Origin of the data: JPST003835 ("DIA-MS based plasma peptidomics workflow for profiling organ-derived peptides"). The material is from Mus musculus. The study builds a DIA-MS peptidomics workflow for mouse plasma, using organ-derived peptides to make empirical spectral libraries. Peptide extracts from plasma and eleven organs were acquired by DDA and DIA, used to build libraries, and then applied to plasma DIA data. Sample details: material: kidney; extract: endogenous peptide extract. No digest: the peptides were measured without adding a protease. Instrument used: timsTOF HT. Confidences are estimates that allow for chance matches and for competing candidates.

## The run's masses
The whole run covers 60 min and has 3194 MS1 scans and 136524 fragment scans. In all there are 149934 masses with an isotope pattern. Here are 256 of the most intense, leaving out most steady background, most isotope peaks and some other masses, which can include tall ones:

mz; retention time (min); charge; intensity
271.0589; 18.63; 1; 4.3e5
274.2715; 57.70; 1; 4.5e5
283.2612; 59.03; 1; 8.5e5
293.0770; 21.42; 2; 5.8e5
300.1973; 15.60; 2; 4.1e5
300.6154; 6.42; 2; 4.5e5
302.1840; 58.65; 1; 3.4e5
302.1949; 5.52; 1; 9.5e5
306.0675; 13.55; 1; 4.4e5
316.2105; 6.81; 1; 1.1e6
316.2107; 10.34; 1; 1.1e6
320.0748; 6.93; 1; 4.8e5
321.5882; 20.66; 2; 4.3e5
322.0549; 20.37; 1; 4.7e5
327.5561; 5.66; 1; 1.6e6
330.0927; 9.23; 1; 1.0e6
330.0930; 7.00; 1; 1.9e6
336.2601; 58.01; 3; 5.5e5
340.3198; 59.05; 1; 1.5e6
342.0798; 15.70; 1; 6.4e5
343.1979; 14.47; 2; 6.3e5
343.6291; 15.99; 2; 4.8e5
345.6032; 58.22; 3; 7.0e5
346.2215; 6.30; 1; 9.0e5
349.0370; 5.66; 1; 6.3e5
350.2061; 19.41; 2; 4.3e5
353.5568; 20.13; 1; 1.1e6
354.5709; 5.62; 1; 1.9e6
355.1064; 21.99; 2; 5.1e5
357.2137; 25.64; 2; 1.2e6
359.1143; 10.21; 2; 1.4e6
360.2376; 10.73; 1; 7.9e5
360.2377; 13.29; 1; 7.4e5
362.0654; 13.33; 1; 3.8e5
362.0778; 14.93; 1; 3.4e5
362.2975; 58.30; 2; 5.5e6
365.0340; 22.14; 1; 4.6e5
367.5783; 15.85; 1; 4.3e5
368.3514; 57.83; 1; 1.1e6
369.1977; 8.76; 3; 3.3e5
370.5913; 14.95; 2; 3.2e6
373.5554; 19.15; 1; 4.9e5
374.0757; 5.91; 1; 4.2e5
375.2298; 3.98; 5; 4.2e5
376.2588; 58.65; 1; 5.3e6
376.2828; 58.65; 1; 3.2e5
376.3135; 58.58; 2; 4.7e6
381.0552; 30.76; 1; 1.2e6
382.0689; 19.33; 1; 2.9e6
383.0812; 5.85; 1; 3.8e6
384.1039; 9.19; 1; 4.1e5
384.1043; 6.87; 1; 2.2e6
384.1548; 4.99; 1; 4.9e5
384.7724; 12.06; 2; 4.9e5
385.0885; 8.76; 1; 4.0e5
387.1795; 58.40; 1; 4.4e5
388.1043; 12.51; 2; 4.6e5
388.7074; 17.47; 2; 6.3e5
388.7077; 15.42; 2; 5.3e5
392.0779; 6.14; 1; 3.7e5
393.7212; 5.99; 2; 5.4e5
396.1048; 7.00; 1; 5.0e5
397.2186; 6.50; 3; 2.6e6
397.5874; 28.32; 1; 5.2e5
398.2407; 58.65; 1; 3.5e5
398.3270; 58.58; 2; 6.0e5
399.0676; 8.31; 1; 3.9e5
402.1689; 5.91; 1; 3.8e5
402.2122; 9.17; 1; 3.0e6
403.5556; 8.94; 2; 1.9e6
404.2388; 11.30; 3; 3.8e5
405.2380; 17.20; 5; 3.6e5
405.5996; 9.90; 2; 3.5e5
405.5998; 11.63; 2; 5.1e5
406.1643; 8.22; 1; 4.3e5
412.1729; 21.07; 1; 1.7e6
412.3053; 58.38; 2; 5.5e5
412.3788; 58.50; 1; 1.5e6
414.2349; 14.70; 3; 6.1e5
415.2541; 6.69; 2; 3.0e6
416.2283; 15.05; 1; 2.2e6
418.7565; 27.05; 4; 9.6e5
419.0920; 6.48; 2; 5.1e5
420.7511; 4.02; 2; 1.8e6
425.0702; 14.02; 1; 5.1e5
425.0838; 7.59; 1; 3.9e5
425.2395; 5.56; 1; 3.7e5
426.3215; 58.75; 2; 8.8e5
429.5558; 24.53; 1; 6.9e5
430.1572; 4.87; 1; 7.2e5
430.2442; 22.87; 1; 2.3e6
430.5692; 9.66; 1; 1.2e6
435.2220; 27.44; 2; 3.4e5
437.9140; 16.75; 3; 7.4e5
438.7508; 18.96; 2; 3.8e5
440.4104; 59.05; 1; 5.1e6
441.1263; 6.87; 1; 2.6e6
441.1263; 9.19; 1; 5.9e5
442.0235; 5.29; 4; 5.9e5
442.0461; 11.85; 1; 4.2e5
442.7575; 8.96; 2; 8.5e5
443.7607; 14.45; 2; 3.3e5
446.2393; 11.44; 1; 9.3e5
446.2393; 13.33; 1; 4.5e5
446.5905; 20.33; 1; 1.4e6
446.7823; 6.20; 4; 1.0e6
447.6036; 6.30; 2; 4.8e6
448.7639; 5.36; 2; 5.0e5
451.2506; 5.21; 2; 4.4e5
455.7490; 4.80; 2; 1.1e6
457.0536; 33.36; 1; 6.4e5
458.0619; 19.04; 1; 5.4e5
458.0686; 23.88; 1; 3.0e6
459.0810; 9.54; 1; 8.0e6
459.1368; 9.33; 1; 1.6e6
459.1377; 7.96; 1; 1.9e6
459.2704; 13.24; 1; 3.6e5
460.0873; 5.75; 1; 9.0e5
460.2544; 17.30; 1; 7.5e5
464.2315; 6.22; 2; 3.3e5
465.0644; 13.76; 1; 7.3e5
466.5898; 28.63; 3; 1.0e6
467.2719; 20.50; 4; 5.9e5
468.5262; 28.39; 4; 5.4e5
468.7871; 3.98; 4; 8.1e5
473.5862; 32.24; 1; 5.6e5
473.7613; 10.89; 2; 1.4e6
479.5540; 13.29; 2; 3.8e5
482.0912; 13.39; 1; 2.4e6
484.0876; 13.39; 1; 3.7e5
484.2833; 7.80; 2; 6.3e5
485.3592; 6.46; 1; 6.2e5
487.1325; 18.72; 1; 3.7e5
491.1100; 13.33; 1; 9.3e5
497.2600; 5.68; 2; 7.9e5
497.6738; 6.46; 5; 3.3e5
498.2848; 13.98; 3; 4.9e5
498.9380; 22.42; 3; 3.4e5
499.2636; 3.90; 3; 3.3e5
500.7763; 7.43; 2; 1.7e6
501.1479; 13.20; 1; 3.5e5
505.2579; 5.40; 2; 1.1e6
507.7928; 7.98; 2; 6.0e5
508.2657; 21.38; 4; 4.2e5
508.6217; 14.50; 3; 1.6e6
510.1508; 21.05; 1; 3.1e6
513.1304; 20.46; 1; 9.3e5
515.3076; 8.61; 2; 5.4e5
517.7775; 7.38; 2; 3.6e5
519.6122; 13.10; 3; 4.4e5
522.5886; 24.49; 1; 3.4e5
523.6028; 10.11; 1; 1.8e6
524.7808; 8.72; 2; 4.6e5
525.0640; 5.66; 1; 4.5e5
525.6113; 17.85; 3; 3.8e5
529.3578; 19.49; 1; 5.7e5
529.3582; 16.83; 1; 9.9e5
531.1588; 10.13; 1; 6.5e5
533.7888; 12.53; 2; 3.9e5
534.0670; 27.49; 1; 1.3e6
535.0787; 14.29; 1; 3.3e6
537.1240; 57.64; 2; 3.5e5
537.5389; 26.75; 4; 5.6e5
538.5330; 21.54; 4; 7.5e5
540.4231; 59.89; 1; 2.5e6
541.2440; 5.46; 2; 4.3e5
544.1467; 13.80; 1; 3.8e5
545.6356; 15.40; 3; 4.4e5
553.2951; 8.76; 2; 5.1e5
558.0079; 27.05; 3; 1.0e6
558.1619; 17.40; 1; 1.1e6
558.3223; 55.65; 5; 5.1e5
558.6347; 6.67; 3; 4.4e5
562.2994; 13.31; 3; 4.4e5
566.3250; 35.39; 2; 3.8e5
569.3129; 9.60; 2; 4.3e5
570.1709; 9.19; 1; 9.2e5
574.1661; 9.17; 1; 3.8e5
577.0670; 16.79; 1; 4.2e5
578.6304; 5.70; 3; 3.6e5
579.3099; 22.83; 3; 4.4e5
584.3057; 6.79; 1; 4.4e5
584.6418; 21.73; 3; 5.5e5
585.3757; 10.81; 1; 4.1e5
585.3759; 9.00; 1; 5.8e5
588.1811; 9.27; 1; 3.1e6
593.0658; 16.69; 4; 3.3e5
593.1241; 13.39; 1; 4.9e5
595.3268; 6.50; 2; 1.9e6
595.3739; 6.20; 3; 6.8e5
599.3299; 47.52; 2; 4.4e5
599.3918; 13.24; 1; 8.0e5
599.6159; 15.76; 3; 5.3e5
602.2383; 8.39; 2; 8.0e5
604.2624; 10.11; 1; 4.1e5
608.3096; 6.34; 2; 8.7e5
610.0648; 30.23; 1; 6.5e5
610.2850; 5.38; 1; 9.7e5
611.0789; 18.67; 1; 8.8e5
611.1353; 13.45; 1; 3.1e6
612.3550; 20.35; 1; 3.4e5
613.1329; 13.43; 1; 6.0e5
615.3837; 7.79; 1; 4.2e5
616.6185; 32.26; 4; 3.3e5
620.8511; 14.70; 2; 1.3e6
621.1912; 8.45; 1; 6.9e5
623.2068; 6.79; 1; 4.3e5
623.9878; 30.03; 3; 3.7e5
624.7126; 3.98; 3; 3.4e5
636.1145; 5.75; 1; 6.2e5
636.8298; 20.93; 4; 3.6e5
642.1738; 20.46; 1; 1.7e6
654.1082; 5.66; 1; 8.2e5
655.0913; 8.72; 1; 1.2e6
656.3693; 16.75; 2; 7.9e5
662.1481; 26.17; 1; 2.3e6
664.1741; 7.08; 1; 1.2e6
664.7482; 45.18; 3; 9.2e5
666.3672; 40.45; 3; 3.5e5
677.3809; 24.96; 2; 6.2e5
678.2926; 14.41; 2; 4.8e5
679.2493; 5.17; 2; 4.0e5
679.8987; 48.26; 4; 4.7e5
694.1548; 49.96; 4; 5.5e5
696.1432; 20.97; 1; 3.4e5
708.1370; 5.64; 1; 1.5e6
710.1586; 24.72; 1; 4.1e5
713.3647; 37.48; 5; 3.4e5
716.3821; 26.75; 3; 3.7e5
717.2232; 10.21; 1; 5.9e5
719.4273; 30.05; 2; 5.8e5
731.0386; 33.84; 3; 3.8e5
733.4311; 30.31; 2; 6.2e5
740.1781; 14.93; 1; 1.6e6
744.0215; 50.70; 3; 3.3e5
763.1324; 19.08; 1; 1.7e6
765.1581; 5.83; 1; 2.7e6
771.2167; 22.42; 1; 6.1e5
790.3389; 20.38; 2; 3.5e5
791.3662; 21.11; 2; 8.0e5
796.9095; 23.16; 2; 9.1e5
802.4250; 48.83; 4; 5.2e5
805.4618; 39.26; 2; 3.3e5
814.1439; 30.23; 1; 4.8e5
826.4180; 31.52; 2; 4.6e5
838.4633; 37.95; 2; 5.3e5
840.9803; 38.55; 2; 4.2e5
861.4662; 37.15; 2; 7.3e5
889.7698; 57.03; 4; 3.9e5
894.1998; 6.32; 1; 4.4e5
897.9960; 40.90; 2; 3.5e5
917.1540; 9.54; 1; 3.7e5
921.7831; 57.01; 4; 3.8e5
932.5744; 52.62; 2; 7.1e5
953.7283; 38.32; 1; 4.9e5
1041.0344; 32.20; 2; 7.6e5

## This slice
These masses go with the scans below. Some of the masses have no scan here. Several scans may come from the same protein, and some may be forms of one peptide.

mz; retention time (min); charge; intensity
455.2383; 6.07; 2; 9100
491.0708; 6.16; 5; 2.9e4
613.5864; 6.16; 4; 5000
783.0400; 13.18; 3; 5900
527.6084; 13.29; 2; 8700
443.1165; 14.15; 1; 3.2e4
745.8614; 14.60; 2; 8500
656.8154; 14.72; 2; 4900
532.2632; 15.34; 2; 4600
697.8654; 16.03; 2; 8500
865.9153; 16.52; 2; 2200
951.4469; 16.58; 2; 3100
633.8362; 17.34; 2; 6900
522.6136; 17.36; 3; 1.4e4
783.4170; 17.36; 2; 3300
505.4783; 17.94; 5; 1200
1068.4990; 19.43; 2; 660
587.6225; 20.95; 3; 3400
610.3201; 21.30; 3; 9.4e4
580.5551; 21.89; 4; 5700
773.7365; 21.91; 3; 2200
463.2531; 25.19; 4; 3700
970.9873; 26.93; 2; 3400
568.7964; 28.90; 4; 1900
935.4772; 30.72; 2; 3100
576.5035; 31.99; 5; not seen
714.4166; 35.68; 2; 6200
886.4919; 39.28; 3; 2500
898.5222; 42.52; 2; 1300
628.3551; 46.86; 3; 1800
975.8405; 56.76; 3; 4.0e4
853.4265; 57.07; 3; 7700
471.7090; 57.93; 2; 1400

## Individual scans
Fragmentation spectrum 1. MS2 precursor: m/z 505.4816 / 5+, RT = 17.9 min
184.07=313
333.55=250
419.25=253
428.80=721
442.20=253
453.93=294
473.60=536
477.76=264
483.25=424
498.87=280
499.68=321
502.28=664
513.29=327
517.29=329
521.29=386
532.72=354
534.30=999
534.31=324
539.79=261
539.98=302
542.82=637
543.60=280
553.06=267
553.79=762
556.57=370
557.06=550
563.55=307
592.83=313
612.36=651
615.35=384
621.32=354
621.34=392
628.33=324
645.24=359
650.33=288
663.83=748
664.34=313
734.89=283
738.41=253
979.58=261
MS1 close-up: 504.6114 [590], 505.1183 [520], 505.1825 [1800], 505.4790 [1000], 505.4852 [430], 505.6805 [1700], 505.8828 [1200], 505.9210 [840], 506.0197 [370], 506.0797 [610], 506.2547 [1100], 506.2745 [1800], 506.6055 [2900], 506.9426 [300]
Best match: SGRASFGSRSLYGLGSSRPRVAVR
Reliability: about even, 60%
Protein: Keratin, type II cytoskeletal 7 (Krt7, Q9DCV7) (or a close relative), if the peptide is right
Assigned peaks:
442.20	b5-NH3
534.30	y10-NH3++
539.98	y15+++
542.82	y10++
553.79	b11++
663.83	b13++

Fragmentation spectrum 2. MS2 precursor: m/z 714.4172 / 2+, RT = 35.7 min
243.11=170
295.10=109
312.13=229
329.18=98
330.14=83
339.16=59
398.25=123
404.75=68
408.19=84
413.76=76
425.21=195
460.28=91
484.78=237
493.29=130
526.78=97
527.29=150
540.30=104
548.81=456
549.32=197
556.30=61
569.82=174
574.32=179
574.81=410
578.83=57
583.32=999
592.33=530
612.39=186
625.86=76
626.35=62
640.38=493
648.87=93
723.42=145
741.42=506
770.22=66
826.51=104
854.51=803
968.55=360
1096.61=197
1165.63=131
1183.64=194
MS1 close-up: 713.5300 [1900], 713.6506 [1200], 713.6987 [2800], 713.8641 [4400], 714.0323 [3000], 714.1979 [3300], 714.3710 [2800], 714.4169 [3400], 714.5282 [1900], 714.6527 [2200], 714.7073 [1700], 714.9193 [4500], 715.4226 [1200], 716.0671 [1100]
Best match: AGIREITINQSLL
Reliability: almost certain, 99%
Protein: Keratin, type II cytoskeletal 7 (Krt7, Q9DCV7) (or a close relative)
Assigned peaks:
243.11	internal-NQ
329.18	internal-TIN
398.25	b4
460.28	y4
484.78	b9++
527.29	b5
540.30	b10-NH3++
548.81	b10++
556.30	y5-H2O
574.32	y5
583.32	b11-H2O++
592.33	b11++
612.39	a6
640.38	b6
648.87	b12++
723.42	b7-H2O
741.42	b7
826.51	a8
854.51	b8
968.55	b9
1096.61	b10
1165.63	b11-H2O
1183.64	b11

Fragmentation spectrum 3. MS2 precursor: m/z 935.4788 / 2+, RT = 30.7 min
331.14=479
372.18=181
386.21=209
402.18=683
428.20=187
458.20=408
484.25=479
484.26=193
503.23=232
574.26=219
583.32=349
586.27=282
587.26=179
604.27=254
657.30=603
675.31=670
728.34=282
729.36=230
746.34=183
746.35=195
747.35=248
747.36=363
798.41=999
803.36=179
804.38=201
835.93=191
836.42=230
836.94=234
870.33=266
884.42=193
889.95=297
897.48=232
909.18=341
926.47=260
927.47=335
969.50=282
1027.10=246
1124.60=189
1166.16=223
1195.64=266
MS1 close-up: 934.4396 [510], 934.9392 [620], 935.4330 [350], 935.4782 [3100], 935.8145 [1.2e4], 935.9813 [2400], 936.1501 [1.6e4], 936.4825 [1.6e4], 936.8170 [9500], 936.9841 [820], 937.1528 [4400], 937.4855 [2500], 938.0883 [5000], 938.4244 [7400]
Best match: AQMATTAAGVAVGSAVGHTLG
Reliability: almost certain, 99%
Protein: Coiled-coil-helix-coiled-coil-helix domain-containing protein 2 (Chchd2, Q9D1L0)
Assigned peaks:
331.14	b3
402.18	b4
484.25	y5
503.23	b5
583.32	y6
586.27	b6-H2O
604.27	b6
657.30	b7-H2O
675.31	b7
728.34	b8-H2O
746.35	b8
798.41	y9
835.93	y19++
884.42	b10-H2O
897.48	y10
926.47	precursor-H2O++
1124.60	y13
1195.64	y14

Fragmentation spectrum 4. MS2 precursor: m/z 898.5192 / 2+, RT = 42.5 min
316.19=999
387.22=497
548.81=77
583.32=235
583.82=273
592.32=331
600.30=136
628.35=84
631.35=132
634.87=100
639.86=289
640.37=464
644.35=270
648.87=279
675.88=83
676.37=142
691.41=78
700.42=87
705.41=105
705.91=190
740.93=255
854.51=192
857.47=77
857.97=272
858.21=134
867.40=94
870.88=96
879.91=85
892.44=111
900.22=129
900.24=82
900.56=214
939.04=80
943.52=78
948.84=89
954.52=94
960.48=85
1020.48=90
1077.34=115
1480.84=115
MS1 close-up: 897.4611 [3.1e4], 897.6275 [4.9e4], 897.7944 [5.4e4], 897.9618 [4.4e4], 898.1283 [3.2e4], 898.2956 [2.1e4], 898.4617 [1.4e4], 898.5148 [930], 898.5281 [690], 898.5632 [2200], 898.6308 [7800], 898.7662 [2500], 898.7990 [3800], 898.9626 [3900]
Against scan 2, the neutral mass is about 368.20 Da heavier. The peaks in common include scan 2's b6, b8, b10++, b11++ and b12++.
Best match: AGIREITINQSLLAPLS
Reliability: highly likely, 90%
Protein: Keratin, type II cytoskeletal 7 (Krt7, Q9DCV7) (or a close relative)
Assigned peaks:
316.19	y3
387.22	y4
548.81	b10++
583.32	b11-H2O++
583.82	b11-NH3++
592.32	b11++
639.86	b12-H2O++
640.37	b6
648.87	b12++
700.42	y7
705.41	b13++
740.93	b14++
854.51	b8
1480.84	b14

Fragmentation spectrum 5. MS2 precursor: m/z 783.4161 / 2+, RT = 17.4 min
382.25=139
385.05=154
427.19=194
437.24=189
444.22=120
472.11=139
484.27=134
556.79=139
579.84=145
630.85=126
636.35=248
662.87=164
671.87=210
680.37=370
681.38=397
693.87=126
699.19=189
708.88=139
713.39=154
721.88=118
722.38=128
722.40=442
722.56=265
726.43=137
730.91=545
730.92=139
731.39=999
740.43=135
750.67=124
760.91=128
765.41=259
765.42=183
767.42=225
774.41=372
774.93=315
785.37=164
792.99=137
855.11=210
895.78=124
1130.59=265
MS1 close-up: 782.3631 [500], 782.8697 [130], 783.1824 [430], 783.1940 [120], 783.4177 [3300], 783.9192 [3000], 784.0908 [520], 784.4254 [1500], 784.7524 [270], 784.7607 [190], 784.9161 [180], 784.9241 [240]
Best match: SGGPGALRAYSIKTTS
Reliability: highly likely, 90%
Protein: Keratin, type II cytoskeletal 7 (Krt7, Q9DCV7) (or a close relative)
Assigned peaks:
427.19	b6
556.79	b12-H2O++
636.35	y6
671.87	b14-NH3++
680.37	b14++
721.88	b15-H2O++
722.38	b15-NH3++
730.91	b15++
731.39	y15-NH3++
767.42	b9
774.41	precursor-H2O++
1130.59	b12

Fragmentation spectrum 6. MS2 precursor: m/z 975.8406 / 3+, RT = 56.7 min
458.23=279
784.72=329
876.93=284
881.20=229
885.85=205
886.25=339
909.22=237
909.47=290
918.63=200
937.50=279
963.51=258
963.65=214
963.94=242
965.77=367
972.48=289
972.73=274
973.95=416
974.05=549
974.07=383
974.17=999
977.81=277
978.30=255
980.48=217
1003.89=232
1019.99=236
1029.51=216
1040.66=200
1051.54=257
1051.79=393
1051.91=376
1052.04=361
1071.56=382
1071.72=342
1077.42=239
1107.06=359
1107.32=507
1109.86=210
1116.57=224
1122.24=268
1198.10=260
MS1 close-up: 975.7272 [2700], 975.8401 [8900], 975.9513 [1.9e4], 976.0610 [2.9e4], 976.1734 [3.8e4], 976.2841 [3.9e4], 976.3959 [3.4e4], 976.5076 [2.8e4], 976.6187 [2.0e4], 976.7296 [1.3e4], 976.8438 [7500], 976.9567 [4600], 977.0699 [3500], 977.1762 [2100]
Best match: no confident match

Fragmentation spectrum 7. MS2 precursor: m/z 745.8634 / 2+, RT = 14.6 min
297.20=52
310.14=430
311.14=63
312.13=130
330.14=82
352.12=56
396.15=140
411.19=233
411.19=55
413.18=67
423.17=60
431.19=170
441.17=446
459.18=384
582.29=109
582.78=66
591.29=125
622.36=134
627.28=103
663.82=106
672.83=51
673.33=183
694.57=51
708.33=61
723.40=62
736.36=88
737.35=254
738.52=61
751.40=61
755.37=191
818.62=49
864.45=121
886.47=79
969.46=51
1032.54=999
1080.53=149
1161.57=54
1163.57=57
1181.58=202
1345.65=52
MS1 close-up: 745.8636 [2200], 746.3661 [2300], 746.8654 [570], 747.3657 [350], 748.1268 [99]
Best match: GGGSAEPAKPDITYQ
Reliability: almost certain, 99%
Protein: Coiled-coil-helix-coiled-coil-helix domain-containing protein 2 (Chchd2, Q9D1L0)
Assigned peaks:
310.14	y2
312.13	b5-H2O
330.14	b5
411.19	y3
431.19	a6
441.17	b6-H2O
459.18	b6
582.29	b13-H2O++
582.78	b13-NH3++
591.29	b13++
622.36	internal-PAKPDI
627.28	b8
663.82	b14-H2O++
672.83	b14++
736.36	y6
737.35	precursor-NH3++
755.37	b9
864.45	y7
1032.54	y9
1080.53	b12
1161.57	y10
1163.57	b13-H2O
1181.58	b13

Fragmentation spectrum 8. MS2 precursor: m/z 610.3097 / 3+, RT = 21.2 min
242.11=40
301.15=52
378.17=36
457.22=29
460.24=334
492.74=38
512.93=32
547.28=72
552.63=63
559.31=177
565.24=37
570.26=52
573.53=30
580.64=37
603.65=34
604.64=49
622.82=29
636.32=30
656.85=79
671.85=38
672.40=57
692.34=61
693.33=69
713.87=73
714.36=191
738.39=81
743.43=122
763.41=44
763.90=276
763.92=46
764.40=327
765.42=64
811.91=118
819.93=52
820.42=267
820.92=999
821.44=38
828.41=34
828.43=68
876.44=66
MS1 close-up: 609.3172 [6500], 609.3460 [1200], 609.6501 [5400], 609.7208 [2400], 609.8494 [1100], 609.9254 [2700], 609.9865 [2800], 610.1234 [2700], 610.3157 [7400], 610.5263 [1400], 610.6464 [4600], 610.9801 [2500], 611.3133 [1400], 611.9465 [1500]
Best match: [Acetyl]-MQSYKYDKAIVPESK
Reliability: highly likely, 90%
Protein: Phospholipid phosphatase 3 (Plpp3, Q99JY8)
Assigned peaks:
460.24	y4
552.63	y14+++
559.31	y5
570.26	b9-H2O++
604.64	precursor-NH3+++
672.40	y6
743.43	y7
764.40	y13++
819.93	y14-NH3++
828.43	y14++

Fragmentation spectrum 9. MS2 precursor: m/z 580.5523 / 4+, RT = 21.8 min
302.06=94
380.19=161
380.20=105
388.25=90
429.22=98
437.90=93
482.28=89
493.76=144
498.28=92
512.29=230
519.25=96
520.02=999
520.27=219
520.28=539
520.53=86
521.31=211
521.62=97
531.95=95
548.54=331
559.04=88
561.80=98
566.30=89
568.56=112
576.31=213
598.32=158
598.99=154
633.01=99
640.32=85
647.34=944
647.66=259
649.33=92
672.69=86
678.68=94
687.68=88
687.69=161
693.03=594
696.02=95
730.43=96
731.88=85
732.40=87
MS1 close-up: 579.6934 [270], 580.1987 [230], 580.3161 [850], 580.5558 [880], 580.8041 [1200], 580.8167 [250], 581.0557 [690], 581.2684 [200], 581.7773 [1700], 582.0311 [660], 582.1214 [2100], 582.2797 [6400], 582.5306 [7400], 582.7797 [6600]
Best match: [Acetyl]-SIHFSSRSTAYPGRGAQVRLS
Reliability: highly likely, 85%
Protein: Keratin, type II cytoskeletal 7 (Krt7, Q9DCV7) (or a close relative)
Assigned peaks:
380.19	b3
429.22	b7++
512.29	y10-NH3++
520.02	y19++++
520.28	y19++++ iso1
520.53	y19++++ iso2
576.31	precursor-NH3++++
598.32	y17+++
647.34	y18+++
693.03	y19+++
730.43	y7
731.88	y14++

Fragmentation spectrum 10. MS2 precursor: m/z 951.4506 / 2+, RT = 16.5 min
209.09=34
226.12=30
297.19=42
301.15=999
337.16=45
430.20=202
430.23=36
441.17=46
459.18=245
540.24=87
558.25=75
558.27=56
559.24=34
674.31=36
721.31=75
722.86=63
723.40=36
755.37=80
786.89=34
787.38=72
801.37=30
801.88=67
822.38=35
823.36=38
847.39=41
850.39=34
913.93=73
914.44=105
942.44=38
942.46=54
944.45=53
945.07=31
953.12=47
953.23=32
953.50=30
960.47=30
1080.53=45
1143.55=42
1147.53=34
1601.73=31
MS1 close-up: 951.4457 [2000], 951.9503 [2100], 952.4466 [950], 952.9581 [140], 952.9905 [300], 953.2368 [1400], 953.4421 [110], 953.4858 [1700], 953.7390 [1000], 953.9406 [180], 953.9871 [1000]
Against scan 7, the neutral mass is about 411.17 Da heavier. The peaks in common include scan 7's b6, b9 and b12. Moved by the same mass: scan 7's y2 to 721.31 (y6 here), y6 to 1147.53 (y10 here).
Best match: GGGSAEPAKPDITYQEPQG
Reliability: almost certain, 99%
Protein: Coiled-coil-helix-coiled-coil-helix domain-containing protein 2 (Chchd2, Q9D1L0)
Assigned peaks:
301.15	y3
430.20	y4
441.17	b6-H2O
459.18	b6
540.24	y5-H2O
558.25	y5
721.31	y6
755.37	b9
786.89	y14++
801.37	b16++
913.93	b18++
914.44	y18-NH3++
942.44	precursor-H2O++
1080.53	b12
1147.53	y10
1601.73	b16

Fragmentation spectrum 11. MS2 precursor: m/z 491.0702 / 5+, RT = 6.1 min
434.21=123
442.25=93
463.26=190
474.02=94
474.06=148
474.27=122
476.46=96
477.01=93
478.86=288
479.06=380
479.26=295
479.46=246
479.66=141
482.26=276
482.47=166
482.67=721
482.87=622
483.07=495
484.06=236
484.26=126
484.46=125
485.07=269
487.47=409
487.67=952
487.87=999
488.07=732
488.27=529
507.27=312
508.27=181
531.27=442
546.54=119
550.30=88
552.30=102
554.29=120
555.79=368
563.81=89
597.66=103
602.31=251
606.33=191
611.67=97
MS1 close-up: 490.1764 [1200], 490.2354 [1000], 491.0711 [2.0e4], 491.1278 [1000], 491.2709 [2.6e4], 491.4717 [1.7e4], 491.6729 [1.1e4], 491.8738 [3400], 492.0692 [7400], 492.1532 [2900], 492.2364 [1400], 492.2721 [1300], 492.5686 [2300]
Best match: PRGSRSRTSRVTPPASRAPQMR
Reliability: highly likely, 90%
Protein: Coiled-coil-helix-coiled-coil-helix domain-containing protein 2 (Chchd2, Q9D1L0)
Assigned peaks:
434.21	y3
484.26	b9-H2O++
487.47	precursor-H2O^5
487.67	precursor-NH3^5
487.87	precursor-NH3^5 iso1
488.07	precursor-NH3^5 iso2
488.27	precursor-NH3^5 iso3
507.27	y9++
531.27	y4
552.30	y15+++
555.79	y10++
602.31	y5
606.33	y11++

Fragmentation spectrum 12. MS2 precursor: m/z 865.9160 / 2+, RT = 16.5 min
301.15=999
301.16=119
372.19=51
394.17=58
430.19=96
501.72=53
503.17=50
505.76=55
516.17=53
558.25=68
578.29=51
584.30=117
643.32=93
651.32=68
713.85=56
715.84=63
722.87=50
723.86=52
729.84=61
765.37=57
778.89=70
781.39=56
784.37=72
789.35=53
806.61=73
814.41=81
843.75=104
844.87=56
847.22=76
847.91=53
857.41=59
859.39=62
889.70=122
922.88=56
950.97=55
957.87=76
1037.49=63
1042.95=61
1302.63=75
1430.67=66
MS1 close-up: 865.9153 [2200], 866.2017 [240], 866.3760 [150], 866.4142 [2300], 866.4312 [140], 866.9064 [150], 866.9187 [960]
Relative to scan 10, this peptide measures about 171.07 Da lighter. Recurring here: scan 10's y3, y4 and y5. Shifted by that mass, divided by the ion's charge: that scan's b9 to 584.30 (b6 here), b16 to 1430.67 (b13 here), b16++ to 715.84 (b13++ here).
Best match: SAEPAKPDITYQEPQG
Reliability: highly likely, 90%
Protein: Coiled-coil-helix-coiled-coil-helix domain-containing protein 2 (Chchd2, Q9D1L0)
Assigned peaks:
301.15	y3
430.19	y4
505.76	b10++
558.25	y5
578.29	b11-H2O++
584.30	b6
651.32	b12++
713.85	y13-NH3++
715.84	b13++
857.41	precursor-NH3++
1430.67	b13

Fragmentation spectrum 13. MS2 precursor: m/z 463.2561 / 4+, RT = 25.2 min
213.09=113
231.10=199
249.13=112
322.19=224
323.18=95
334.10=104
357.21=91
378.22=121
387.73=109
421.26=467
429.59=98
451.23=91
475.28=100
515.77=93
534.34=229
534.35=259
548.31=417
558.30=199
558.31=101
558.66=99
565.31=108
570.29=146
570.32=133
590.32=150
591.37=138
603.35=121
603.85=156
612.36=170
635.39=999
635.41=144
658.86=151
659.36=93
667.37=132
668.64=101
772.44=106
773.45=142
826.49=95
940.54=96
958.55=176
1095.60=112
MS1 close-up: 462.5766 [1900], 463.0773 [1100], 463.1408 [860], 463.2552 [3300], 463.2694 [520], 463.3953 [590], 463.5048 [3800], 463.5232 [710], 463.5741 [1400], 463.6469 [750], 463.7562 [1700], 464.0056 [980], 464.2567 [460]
Best match: [Acetyl]-VEEVQKHSVHTLVFR
Reliability: almost certain, 99%
Protein: Pleiotropic regulator 1 (Plrg1, Q922V4)
Assigned peaks:
322.19	y2
378.22	y6-NH3++
421.26	y3
534.34	y4
548.31	y9++
570.32	y14+++
603.35	y10-H2O++
603.85	y10-NH3++
612.36	y10++
635.39	y5
667.37	y11-H2O++
772.44	y6
940.54	y8-H2O
958.55	y8
1095.60	y9

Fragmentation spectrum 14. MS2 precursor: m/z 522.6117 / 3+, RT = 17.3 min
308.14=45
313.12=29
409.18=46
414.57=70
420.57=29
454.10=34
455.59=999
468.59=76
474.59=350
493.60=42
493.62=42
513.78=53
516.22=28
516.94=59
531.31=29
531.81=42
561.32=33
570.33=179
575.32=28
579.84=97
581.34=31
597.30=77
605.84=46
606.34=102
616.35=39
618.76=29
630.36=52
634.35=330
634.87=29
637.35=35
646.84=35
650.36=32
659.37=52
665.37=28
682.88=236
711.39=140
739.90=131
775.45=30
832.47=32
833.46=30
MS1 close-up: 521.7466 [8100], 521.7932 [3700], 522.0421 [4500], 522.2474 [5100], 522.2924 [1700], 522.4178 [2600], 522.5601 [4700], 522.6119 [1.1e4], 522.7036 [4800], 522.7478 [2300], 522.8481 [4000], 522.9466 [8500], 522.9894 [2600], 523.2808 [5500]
Best match: SGGPGALRAYSIKTTS
Reliability: almost certain, 99%
Protein: Keratin, type II cytoskeletal 7 (Krt7, Q9DCV7) (or a close relative)
Assigned peaks:
308.14	y3
409.18	b6-H2O
455.59	y13+++
474.59	y14+++
493.60	y15+++
513.78	y9++
516.94	precursor-NH3+++
531.31	y5-H2O
561.32	y10-H2O++
570.33	y10++
605.84	y11++
634.35	y12++
682.88	y13++
711.39	y14++
739.90	y15++

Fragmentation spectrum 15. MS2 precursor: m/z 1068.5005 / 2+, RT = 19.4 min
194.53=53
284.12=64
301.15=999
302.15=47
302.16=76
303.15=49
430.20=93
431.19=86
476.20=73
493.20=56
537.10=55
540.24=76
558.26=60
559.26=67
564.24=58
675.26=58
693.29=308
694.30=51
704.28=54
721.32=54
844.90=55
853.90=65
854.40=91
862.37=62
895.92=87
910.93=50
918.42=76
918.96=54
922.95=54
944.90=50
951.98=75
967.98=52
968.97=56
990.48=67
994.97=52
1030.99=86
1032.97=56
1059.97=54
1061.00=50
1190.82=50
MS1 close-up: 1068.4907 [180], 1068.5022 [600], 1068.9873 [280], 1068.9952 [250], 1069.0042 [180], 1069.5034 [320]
Relative to scan 10, the neutral mass is about 234.10 Da heavier. Shared peaks include that scan's y3, y4, y5 and y6. Shifted by that mass, divided by the ion's charge: that scan's b6 to 693.29 (b8 here), b16++ to 918.42 (b18++ here), b18++ to 1030.99 (b20++ here).
Best match: FSGGGSAEPAKPDITYQEPQG
Reliability: almost certain, 99%
Protein: Coiled-coil-helix-coiled-coil-helix domain-containing protein 2 (Chchd2, Q9D1L0)
Assigned peaks:
284.12	y3-NH3
301.15	y3
430.20	y4
493.20	b6
540.24	y5-H2O
558.26	y5
564.24	b7
675.26	b8-H2O
693.29	b8
704.28	y6-NH3
721.32	y6
844.90	b17-H2O++
853.90	b17++
854.40	b17++ iso1
918.42	b18++
922.95	y18++
994.97	y20++
1030.99	b20++
1059.97	precursor-NH3++

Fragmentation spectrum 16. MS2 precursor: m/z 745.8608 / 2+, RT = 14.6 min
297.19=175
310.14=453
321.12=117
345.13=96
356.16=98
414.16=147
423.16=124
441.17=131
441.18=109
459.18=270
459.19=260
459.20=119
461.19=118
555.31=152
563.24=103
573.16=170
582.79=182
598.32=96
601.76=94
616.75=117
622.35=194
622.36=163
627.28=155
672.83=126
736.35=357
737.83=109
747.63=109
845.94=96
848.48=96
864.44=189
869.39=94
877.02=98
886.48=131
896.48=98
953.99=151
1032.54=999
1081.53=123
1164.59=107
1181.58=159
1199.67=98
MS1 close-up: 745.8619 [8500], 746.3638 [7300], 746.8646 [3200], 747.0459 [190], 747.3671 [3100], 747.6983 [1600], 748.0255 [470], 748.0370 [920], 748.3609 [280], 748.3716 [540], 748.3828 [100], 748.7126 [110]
The same precursor as scan 7 and at about the same time. Recurring here: scan 7's b6, b8, b13, b14++, y2, y6, y7 and y9.
Best match: GGGSAEPAKPDITYQ
Reliability: highly likely, 90%
Protein: Coiled-coil-helix-coiled-coil-helix domain-containing protein 2 (Chchd2, Q9D1L0)
Assigned peaks:
297.19	internal-PAK
310.14	y2
441.17	b6-H2O
459.19	b6
582.79	b13-NH3++
622.36	internal-PAKPDI
627.28	b8
672.83	b14++
736.35	y6
864.44	y7
1032.54	y9
1181.58	b13

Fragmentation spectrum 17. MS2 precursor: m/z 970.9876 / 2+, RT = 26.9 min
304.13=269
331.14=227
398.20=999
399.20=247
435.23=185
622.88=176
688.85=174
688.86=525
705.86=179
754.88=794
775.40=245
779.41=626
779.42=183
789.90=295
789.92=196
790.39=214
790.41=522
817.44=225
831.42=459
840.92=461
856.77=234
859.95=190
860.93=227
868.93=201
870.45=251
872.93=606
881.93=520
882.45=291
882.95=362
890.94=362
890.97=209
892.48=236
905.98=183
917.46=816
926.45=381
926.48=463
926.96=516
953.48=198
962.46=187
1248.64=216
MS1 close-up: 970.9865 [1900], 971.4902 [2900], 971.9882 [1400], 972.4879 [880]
Best match: SPAAAPRQPGLMAQMATTAA
Reliability: highly likely, 90%
Protein: Coiled-coil-helix-coiled-coil-helix domain-containing protein 2 (Chchd2, Q9D1L0)
Assigned peaks:
304.13	internal-MAT
331.14	internal-MAQ
398.20	b5
688.86	b14++
779.41	b8
789.90	b16++
790.41	b16++ iso1
831.42	b17-H2O++
870.45	y18-NH3++
881.93	b18-H2O++
882.45	b18-NH3++
882.95	b18-NH3++ iso1
890.94	b18++
917.46	b19-H2O++
926.45	b19++
962.46	precursor-NH3++
1248.64	b13

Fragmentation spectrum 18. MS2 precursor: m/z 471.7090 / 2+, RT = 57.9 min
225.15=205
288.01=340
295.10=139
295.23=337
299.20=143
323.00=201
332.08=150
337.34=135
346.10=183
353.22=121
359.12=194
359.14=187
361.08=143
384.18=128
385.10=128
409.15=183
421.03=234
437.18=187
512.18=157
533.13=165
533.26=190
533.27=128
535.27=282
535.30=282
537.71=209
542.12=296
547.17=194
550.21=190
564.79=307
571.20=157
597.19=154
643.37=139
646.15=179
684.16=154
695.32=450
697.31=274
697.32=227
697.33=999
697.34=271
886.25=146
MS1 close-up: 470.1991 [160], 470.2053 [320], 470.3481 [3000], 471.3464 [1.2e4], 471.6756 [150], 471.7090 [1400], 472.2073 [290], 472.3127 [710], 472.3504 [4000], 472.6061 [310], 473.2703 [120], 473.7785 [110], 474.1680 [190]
Best match: PPGSCGPTGGGG-[Amidated]
Reliability: less likely, 25%
Protein: Ubiquitin carboxyl-terminal hydrolase 38 (Usp38, Q8BW70), if the peptide is right
Assigned peaks:
697.31	b8

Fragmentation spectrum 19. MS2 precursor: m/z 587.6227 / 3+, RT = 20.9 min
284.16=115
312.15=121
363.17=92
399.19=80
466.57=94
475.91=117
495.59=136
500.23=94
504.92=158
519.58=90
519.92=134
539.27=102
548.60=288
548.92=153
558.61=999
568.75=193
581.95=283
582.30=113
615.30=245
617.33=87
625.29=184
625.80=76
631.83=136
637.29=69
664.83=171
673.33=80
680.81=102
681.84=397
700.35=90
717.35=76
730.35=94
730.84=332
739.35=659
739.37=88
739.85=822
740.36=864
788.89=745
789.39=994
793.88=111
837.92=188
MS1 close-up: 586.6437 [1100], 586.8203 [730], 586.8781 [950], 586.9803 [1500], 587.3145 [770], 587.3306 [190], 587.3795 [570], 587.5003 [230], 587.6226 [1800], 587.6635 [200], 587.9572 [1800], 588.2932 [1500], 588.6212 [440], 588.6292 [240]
Best match: SPVDIIDRNNHHNMV
Reliability: almost certain, 99%
Protein: Phospholipid phosphatase 3 (Plpp3, Q99JY8)
Assigned peaks:
284.16	b3
312.15	internal-PVD
363.17	y3
399.19	b4
500.23	y4
558.61	y14+++
568.75	y9++
581.95	precursor-NH3+++
625.29	y10++
637.29	y5
673.33	y11-NH3++
681.84	y11++
730.35	y12-H2O++
730.84	y12-NH3++
739.35	y12++
739.85	y12++ iso1
740.36	y12++ iso2
788.89	y13++
789.39	y13++ iso1

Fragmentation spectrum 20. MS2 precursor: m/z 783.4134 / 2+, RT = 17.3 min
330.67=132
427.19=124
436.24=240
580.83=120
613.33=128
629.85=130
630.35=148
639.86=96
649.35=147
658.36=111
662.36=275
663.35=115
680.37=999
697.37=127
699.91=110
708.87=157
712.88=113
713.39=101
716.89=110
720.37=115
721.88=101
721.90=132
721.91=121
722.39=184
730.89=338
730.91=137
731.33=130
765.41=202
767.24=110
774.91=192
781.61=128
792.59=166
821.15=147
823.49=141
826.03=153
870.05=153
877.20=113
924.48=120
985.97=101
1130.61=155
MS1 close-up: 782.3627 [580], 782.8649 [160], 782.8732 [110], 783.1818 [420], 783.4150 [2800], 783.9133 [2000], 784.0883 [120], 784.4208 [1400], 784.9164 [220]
Same precursor as scan 5 and at about the same time. The peaks in common include scan 5's b6, b12, b14++ and b15++.
Best match: SGGPGALRAYSIKTTS
Reliability: highly likely, 90%
Protein: Keratin, type II cytoskeletal 7 (Krt7, Q9DCV7) (or a close relative)
Assigned peaks:
427.19	b6
436.24	y4
629.85	b13++
630.35	b13++ iso1
680.37	b14++
721.90	b15-H2O++
722.39	b15-NH3++
730.89	b15++
774.91	precursor-NH3++
1130.61	b12

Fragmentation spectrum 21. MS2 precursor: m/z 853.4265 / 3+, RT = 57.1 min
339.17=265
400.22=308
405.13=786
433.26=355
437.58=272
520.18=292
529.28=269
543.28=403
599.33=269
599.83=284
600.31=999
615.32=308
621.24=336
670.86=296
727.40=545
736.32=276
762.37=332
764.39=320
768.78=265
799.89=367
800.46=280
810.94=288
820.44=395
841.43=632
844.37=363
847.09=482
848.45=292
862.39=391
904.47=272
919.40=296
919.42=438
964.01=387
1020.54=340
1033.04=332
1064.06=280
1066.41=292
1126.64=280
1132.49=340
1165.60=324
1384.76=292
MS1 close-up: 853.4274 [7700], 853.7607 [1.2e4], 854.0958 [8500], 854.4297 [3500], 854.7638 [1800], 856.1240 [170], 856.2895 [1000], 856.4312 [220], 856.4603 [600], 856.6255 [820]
Best match: GVNESDIEKLIIAAWGQLTSSDDP
Reliability: highly likely, 90%
Protein: Tubulointerstitial nephritis antigen-like (Tinag, Q9WUR0)
Assigned peaks:
400.22	internal-GQLT
405.13	internal-SSDD
520.18	y5
543.28	b10++
599.83	b11++
621.24	y6
727.40	b14++
820.44	b15++
844.37	b8
862.39	y8
904.47	b17-NH3++
919.40	y9

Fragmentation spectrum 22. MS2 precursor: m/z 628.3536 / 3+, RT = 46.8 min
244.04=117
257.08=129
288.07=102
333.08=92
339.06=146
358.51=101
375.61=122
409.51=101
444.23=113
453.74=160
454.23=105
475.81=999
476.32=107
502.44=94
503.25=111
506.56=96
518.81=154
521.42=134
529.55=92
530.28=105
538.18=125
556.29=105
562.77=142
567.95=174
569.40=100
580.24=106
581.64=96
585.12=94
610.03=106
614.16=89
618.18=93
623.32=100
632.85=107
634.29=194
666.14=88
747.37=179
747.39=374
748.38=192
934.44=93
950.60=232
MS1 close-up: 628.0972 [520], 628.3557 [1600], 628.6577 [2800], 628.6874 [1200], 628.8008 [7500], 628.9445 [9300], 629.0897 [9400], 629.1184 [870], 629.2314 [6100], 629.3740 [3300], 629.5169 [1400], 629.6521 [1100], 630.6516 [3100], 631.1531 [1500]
Best match: EGRSGFLWPGLNVPLIK
Reliability: highly likely, 90%
Protein: Small ribosomal subunit protein uS5m (Mrps5, Q99N87)
Assigned peaks:
475.81	y9++
569.40	y5
634.29	b6
747.39	b7
950.60	y9

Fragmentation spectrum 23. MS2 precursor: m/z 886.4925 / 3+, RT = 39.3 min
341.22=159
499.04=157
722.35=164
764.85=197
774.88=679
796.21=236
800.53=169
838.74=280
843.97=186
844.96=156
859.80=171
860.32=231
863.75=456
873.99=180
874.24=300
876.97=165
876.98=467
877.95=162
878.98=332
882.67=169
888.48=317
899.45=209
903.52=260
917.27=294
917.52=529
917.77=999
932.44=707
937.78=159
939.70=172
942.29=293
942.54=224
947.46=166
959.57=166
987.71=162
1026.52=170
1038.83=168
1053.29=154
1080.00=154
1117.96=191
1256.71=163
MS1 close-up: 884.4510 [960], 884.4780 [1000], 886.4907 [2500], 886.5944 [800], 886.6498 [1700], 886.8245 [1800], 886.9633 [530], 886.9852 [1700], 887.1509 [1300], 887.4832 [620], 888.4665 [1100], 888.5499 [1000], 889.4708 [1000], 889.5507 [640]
Best match: no reliable match

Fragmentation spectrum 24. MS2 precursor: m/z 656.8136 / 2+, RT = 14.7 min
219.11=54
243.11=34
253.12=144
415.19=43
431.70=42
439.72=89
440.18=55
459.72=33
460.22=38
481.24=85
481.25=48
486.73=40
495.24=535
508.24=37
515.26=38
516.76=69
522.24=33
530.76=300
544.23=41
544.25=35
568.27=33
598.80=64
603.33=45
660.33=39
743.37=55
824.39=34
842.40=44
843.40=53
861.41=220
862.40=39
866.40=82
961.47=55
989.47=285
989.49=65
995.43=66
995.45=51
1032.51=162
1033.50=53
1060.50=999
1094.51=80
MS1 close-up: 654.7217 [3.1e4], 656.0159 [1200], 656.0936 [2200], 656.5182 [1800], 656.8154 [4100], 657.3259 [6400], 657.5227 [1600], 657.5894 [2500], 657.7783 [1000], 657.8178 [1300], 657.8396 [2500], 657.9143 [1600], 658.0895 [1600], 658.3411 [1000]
Best match: AFVEREEQAYA
Reliability: almost certain, 99%
Protein: Secernin-2 (Scrn2, Q8VCA8)
Assigned peaks:
219.11	b2
253.12	y2
415.19	internal-ERE
486.73	b8-NH3++
495.24	b8++
522.24	b9-NH3++
530.76	b9++
544.23	internal-EREE
603.33	b5
843.40	b7-H2O
861.41	b7
866.40	y7
961.47	a8
989.47	b8
995.45	y8
1032.51	a9
1060.50	b9
1094.51	y9

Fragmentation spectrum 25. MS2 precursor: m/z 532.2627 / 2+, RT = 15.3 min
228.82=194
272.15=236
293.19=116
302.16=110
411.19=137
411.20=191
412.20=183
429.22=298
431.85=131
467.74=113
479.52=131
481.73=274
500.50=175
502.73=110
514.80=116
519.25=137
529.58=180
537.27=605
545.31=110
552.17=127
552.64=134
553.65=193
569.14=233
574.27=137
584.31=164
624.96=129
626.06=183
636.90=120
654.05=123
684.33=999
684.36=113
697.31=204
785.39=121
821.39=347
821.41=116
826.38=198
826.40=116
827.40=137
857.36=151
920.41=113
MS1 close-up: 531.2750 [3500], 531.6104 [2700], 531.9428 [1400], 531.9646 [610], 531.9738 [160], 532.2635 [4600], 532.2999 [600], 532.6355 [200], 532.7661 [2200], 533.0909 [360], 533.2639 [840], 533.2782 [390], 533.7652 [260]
Best match: [Acetyl]-SIHFSSRST
Reliability: almost certain, 98%
Protein: Keratin, type II cytoskeletal 7 (Krt7, Q9DCV7) (or a close relative)
Assigned peaks:
411.20	y7++
429.22	b7++
467.74	y8++
519.25	y5-H2O
537.27	y5
684.33	y6
821.39	y7

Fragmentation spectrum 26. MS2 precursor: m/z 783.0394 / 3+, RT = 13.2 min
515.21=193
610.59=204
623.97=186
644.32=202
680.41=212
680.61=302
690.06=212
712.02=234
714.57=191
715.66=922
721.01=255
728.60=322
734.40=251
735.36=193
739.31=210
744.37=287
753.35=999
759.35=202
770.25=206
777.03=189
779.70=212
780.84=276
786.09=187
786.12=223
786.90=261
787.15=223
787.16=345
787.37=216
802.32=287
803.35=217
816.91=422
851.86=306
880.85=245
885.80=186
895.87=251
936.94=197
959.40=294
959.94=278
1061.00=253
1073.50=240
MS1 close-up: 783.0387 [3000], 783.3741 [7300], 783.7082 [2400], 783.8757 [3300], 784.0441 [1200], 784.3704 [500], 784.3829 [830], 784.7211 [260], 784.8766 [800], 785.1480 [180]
Best match: PESNSAEGSDRSEEQVSGAKVIA
Reliability: highly likely, 90%
Protein: 2-hydroxyacyl-CoA lyase 1 (Hacl1, Q9QXE0)
Assigned peaks:
515.21	b5
777.03	precursor-H2O+++
802.32	b15++
816.91	y16++
851.86	b16++
959.40	b19++
1061.00	y21++

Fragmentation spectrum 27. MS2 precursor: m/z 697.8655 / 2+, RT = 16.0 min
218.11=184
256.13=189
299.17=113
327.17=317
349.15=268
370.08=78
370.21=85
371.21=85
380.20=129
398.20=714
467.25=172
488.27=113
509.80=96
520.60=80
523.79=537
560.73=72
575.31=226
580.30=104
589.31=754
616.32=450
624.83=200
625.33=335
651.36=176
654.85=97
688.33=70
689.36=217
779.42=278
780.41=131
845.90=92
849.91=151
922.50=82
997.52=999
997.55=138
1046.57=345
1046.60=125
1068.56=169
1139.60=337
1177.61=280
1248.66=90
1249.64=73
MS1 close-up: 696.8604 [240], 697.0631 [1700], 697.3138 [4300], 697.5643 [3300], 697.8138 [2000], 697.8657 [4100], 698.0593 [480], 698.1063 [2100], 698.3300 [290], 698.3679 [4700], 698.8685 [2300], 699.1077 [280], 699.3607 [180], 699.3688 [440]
Against scan 17, this peptide measures about 546.24 Da lighter. Shared peaks include scan 17's b5, b8 and b13.
Best match: SPAAAPRQPGLMAQ
Reliability: almost certain, 99%
Protein: Coiled-coil-helix-coiled-coil-helix domain-containing protein 2 (Chchd2, Q9D1L0)
Assigned peaks:
218.11	y2
256.13	b3
299.17	a4
327.17	b4
349.15	y3
380.20	b5-H2O
398.20	b5
467.25	b10++
523.79	b11++
580.30	b12-H2O++
589.31	b12++
616.32	y6
624.83	b13++
651.36	b7
689.36	precursor-NH3++
779.42	b8
997.52	y9
1046.57	b11
1068.56	y10
1139.60	y11
1177.61	b12
1248.66	b13

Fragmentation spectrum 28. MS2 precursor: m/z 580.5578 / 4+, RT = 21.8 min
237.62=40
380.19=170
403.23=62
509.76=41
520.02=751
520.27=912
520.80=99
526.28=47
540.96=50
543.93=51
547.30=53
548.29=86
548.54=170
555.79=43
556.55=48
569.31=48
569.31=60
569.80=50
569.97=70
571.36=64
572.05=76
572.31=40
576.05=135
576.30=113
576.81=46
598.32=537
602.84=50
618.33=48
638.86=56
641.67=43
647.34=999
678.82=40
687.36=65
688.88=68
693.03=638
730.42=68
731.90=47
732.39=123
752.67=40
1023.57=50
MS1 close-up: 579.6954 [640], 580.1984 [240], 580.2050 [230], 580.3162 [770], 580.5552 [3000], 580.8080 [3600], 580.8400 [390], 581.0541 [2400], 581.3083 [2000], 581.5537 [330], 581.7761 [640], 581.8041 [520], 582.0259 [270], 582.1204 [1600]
The same precursor as scan 9 and at about the same time. Shared peaks include that scan's b3, y7, y14++, y17+++, y18+++, y19+++ and y19++++.
Best match: [Acetyl]-SIHFSSRSTAYPGRGAQVRLS
Reliability: highly likely, 90%
Protein: Keratin, type II cytoskeletal 7 (Krt7, Q9DCV7) (or a close relative)
Assigned peaks:
380.19	b3
520.02	y19++++
520.27	y19++++ iso1
520.80	y10++
548.29	y20++++
548.54	y20++++ iso1
569.31	y16+++
576.05	precursor-H2O++++
576.30	precursor-NH3++++
598.32	y17+++
647.34	y18+++
693.03	y19+++
730.42	y7
731.90	y14++
1023.57	y10-NH3

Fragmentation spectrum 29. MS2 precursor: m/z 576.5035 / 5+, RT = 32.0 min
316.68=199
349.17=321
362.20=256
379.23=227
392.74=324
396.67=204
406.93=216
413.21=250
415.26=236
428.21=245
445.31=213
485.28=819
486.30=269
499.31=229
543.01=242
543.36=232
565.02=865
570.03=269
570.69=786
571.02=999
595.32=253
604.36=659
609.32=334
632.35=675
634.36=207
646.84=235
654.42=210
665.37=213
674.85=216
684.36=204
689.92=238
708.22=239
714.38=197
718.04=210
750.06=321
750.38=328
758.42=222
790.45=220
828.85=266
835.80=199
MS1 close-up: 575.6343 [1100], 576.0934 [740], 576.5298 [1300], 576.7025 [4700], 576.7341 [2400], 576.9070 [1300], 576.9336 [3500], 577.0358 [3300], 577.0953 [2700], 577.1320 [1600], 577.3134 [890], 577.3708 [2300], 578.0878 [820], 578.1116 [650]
Best match: unknown

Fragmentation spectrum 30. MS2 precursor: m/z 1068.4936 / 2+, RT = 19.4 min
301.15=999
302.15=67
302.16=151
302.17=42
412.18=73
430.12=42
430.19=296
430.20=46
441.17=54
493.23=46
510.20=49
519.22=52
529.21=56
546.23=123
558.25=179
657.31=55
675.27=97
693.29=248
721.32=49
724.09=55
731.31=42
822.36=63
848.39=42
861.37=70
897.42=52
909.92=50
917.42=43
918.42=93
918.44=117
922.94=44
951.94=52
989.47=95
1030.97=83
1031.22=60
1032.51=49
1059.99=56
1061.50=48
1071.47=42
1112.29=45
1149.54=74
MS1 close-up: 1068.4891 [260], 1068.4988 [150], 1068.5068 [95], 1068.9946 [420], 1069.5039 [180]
Same precursor as scan 15 and at about the same time. Shared peaks include scan 15's b8, b18++, b20++, y3, y4, y5, y6 and y18++.
Best match: FSGGGSAEPAKPDITYQEPQG
Reliability: almost certain, 99%
Protein: Coiled-coil-helix-coiled-coil-helix domain-containing protein 2 (Chchd2, Q9D1L0)
Assigned peaks:
301.15	y3
412.18	y4-H2O
430.19	y4
493.23	internal-DITY
546.23	b7-H2O
558.25	y5
675.27	b8-H2O
693.29	b8
721.32	y6
822.36	y7
861.37	b10
909.92	b18-NH3++
917.42	y8-H2O
918.42	y8-NH3
918.44	b18++
922.94	y18++
989.47	b11
1030.97	b20++
1059.99	precursor-NH3++

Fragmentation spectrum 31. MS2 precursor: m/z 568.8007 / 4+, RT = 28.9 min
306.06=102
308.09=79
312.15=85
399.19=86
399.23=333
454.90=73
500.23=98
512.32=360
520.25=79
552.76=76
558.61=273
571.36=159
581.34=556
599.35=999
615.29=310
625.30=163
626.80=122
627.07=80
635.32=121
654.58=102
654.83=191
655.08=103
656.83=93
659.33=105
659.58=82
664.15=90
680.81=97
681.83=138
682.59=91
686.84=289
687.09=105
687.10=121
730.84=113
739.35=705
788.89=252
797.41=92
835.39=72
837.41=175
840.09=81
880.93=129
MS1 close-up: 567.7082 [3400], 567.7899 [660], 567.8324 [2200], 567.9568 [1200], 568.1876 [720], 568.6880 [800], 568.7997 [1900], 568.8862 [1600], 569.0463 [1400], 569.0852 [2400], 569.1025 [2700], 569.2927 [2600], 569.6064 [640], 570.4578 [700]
Against scan 19, the neutral mass is about 511.33 Da heavier. The peaks in common include scan 19's y4, y10++, y11++, y12++, y13++ and y14+++.
Best match: REILSPVDIIDRNNHHNMV
Reliability: highly likely, 90%
Protein: Phospholipid phosphatase 3 (Plpp3, Q99JY8)
Assigned peaks:
399.19	internal-SPVD
399.23	b3
454.90	y11+++
500.23	y4
512.32	b4
558.61	y14+++
571.36	a5
581.34	b5-H2O
599.35	b5
625.30	y10++
681.83	y11++
730.84	y12-NH3++
739.35	y12++
788.89	y13++
837.41	y14++
880.93	y15++

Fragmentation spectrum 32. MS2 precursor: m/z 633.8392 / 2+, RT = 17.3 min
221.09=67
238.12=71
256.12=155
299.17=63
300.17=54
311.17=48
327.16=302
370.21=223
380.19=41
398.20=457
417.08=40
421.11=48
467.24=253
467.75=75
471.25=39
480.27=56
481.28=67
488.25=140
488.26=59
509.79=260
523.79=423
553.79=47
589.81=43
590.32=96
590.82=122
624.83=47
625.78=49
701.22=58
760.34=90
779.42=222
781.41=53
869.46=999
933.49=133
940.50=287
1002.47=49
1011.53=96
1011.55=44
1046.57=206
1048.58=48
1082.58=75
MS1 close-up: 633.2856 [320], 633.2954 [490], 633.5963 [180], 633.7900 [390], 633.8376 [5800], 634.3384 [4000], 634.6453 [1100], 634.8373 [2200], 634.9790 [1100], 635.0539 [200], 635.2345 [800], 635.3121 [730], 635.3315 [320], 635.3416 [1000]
Relative to scan 27, the neutral mass is about 128.05 Da lighter. Recurring here: that scan's b3, b4, b5, b8, b10++, b11 and b11++. Shifted by that mass: scan 27's y9 to 869.46 (y8 here), y10 to 940.50 (y9 here), y11 to 1011.55 (y10 here).
Best match: SPAAAPRQPGLMA
Reliability: almost certain, 99%
Protein: Coiled-coil-helix-coiled-coil-helix domain-containing protein 2 (Chchd2, Q9D1L0)
Assigned peaks:
221.09	y2
238.12	b3-H2O
256.12	b3
299.17	a4
311.17	internal-PAAA
327.16	b4
370.21	a5
380.19	b5-H2O
398.20	b5
467.24	b10++
488.25	y5
523.79	b11++
590.32	y12++
590.82	y12++ iso1
624.83	precursor-H2O++
779.42	b8
869.46	y8
933.49	b10
940.50	y9
1011.55	y10
1046.57	b11
1082.58	y11

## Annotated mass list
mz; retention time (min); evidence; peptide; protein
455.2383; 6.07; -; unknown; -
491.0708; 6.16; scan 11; PRGSRSRTSRVTPPASRAPQMR; Chchd2
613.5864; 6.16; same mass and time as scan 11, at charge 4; PRGSRSRTSRVTPPASRAPQMR; Chchd2
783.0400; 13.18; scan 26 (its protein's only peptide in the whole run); PESNSAEGSDRSEEQVSGAKVIA; Hacl1 (rests on one peptide)
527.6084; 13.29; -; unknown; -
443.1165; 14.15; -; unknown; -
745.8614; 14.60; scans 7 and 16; GGGSAEPAKPDITYQ; Chchd2
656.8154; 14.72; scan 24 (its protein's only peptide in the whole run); AFVEREEQAYA; Scrn2 (rests on one peptide)
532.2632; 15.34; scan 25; [Acetyl]-SIHFSSRST; Krt7 (or a close relative)
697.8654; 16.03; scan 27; SPAAAPRQPGLMAQ; Chchd2
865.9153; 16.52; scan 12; SAEPAKPDITYQEPQG; Chchd2
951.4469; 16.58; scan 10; GGGSAEPAKPDITYQEPQG; Chchd2
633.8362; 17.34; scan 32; SPAAAPRQPGLMA; Chchd2
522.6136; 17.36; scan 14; SGGPGALRAYSIKTTS; Krt7 (or a close relative)
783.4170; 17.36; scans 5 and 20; SGGPGALRAYSIKTTS; Krt7 (or a close relative)
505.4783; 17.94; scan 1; SGRASFGSRSLYGLGSSRPRVAVR (uncertain); Krt7 (or a close relative), if the peptide is right
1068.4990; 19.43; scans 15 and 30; FSGGGSAEPAKPDITYQEPQG; Chchd2
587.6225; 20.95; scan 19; SPVDIIDRNNHHNMV; Plpp3
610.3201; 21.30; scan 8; [Acetyl]-MQSYKYDKAIVPESK; Plpp3
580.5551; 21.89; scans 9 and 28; [Acetyl]-SIHFSSRSTAYPGRGAQVRLS; Krt7 (or a close relative)
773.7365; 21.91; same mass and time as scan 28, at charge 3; [Acetyl]-SIHFSSRSTAYPGRGAQVRLS; Krt7 (or a close relative)
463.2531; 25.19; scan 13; [Acetyl]-VEEVQKHSVHTLVFR; Plrg1
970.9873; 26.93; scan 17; SPAAAPRQPGLMAQMATTAA; Chchd2
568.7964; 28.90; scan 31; REILSPVDIIDRNNHHNMV; Plpp3
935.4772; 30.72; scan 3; AQMATTAAGVAVGSAVGHTLG; Chchd2
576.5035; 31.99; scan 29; unknown; -
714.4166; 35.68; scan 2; AGIREITINQSLL; Krt7 (or a close relative)
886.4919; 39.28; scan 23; unknown; -
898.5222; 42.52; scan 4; AGIREITINQSLLAPLS; Krt7 (or a close relative)
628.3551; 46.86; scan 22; EGRSGFLWPGLNVPLIK; Mrps5
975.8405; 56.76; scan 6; unknown; -
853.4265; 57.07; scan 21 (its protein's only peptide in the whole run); GVNESDIEKLIIAAWGQLTSSDDP; Tinag (rests on one peptide)
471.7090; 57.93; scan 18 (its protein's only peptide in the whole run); PPGSCGPTGGGG-[Amidated] (only a guess); Usp38, if the peptide is right (rests on one peptide)

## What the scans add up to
- Scans 2, 4, 5, 9, 14, 20, 25 and 28: 5 peptides of Keratin, type II cytoskeletal 7 (Krt7, Q9DCV7). These scans cover residues 2-22, 55-71 and 434-449 of its 457 residues. Scan 1 may belong here too.
- Scans 3, 7, 10, 11, 12, 15, 16, 17, 27, 30 and 32: 9 peptides of Coiled-coil-helix-coiled-coil-helix domain-containing protein 2 (Chchd2, Q9D1L0). These scans cover residues 2-23, 45-77 and 84-104 of its 153 residues.
- Scans 8, 19 and 31: 3 peptides of Phospholipid phosphatase 3 (Plpp3, Q99JY8). These scans cover residues 1-15 and 294-312 of its 312 residues.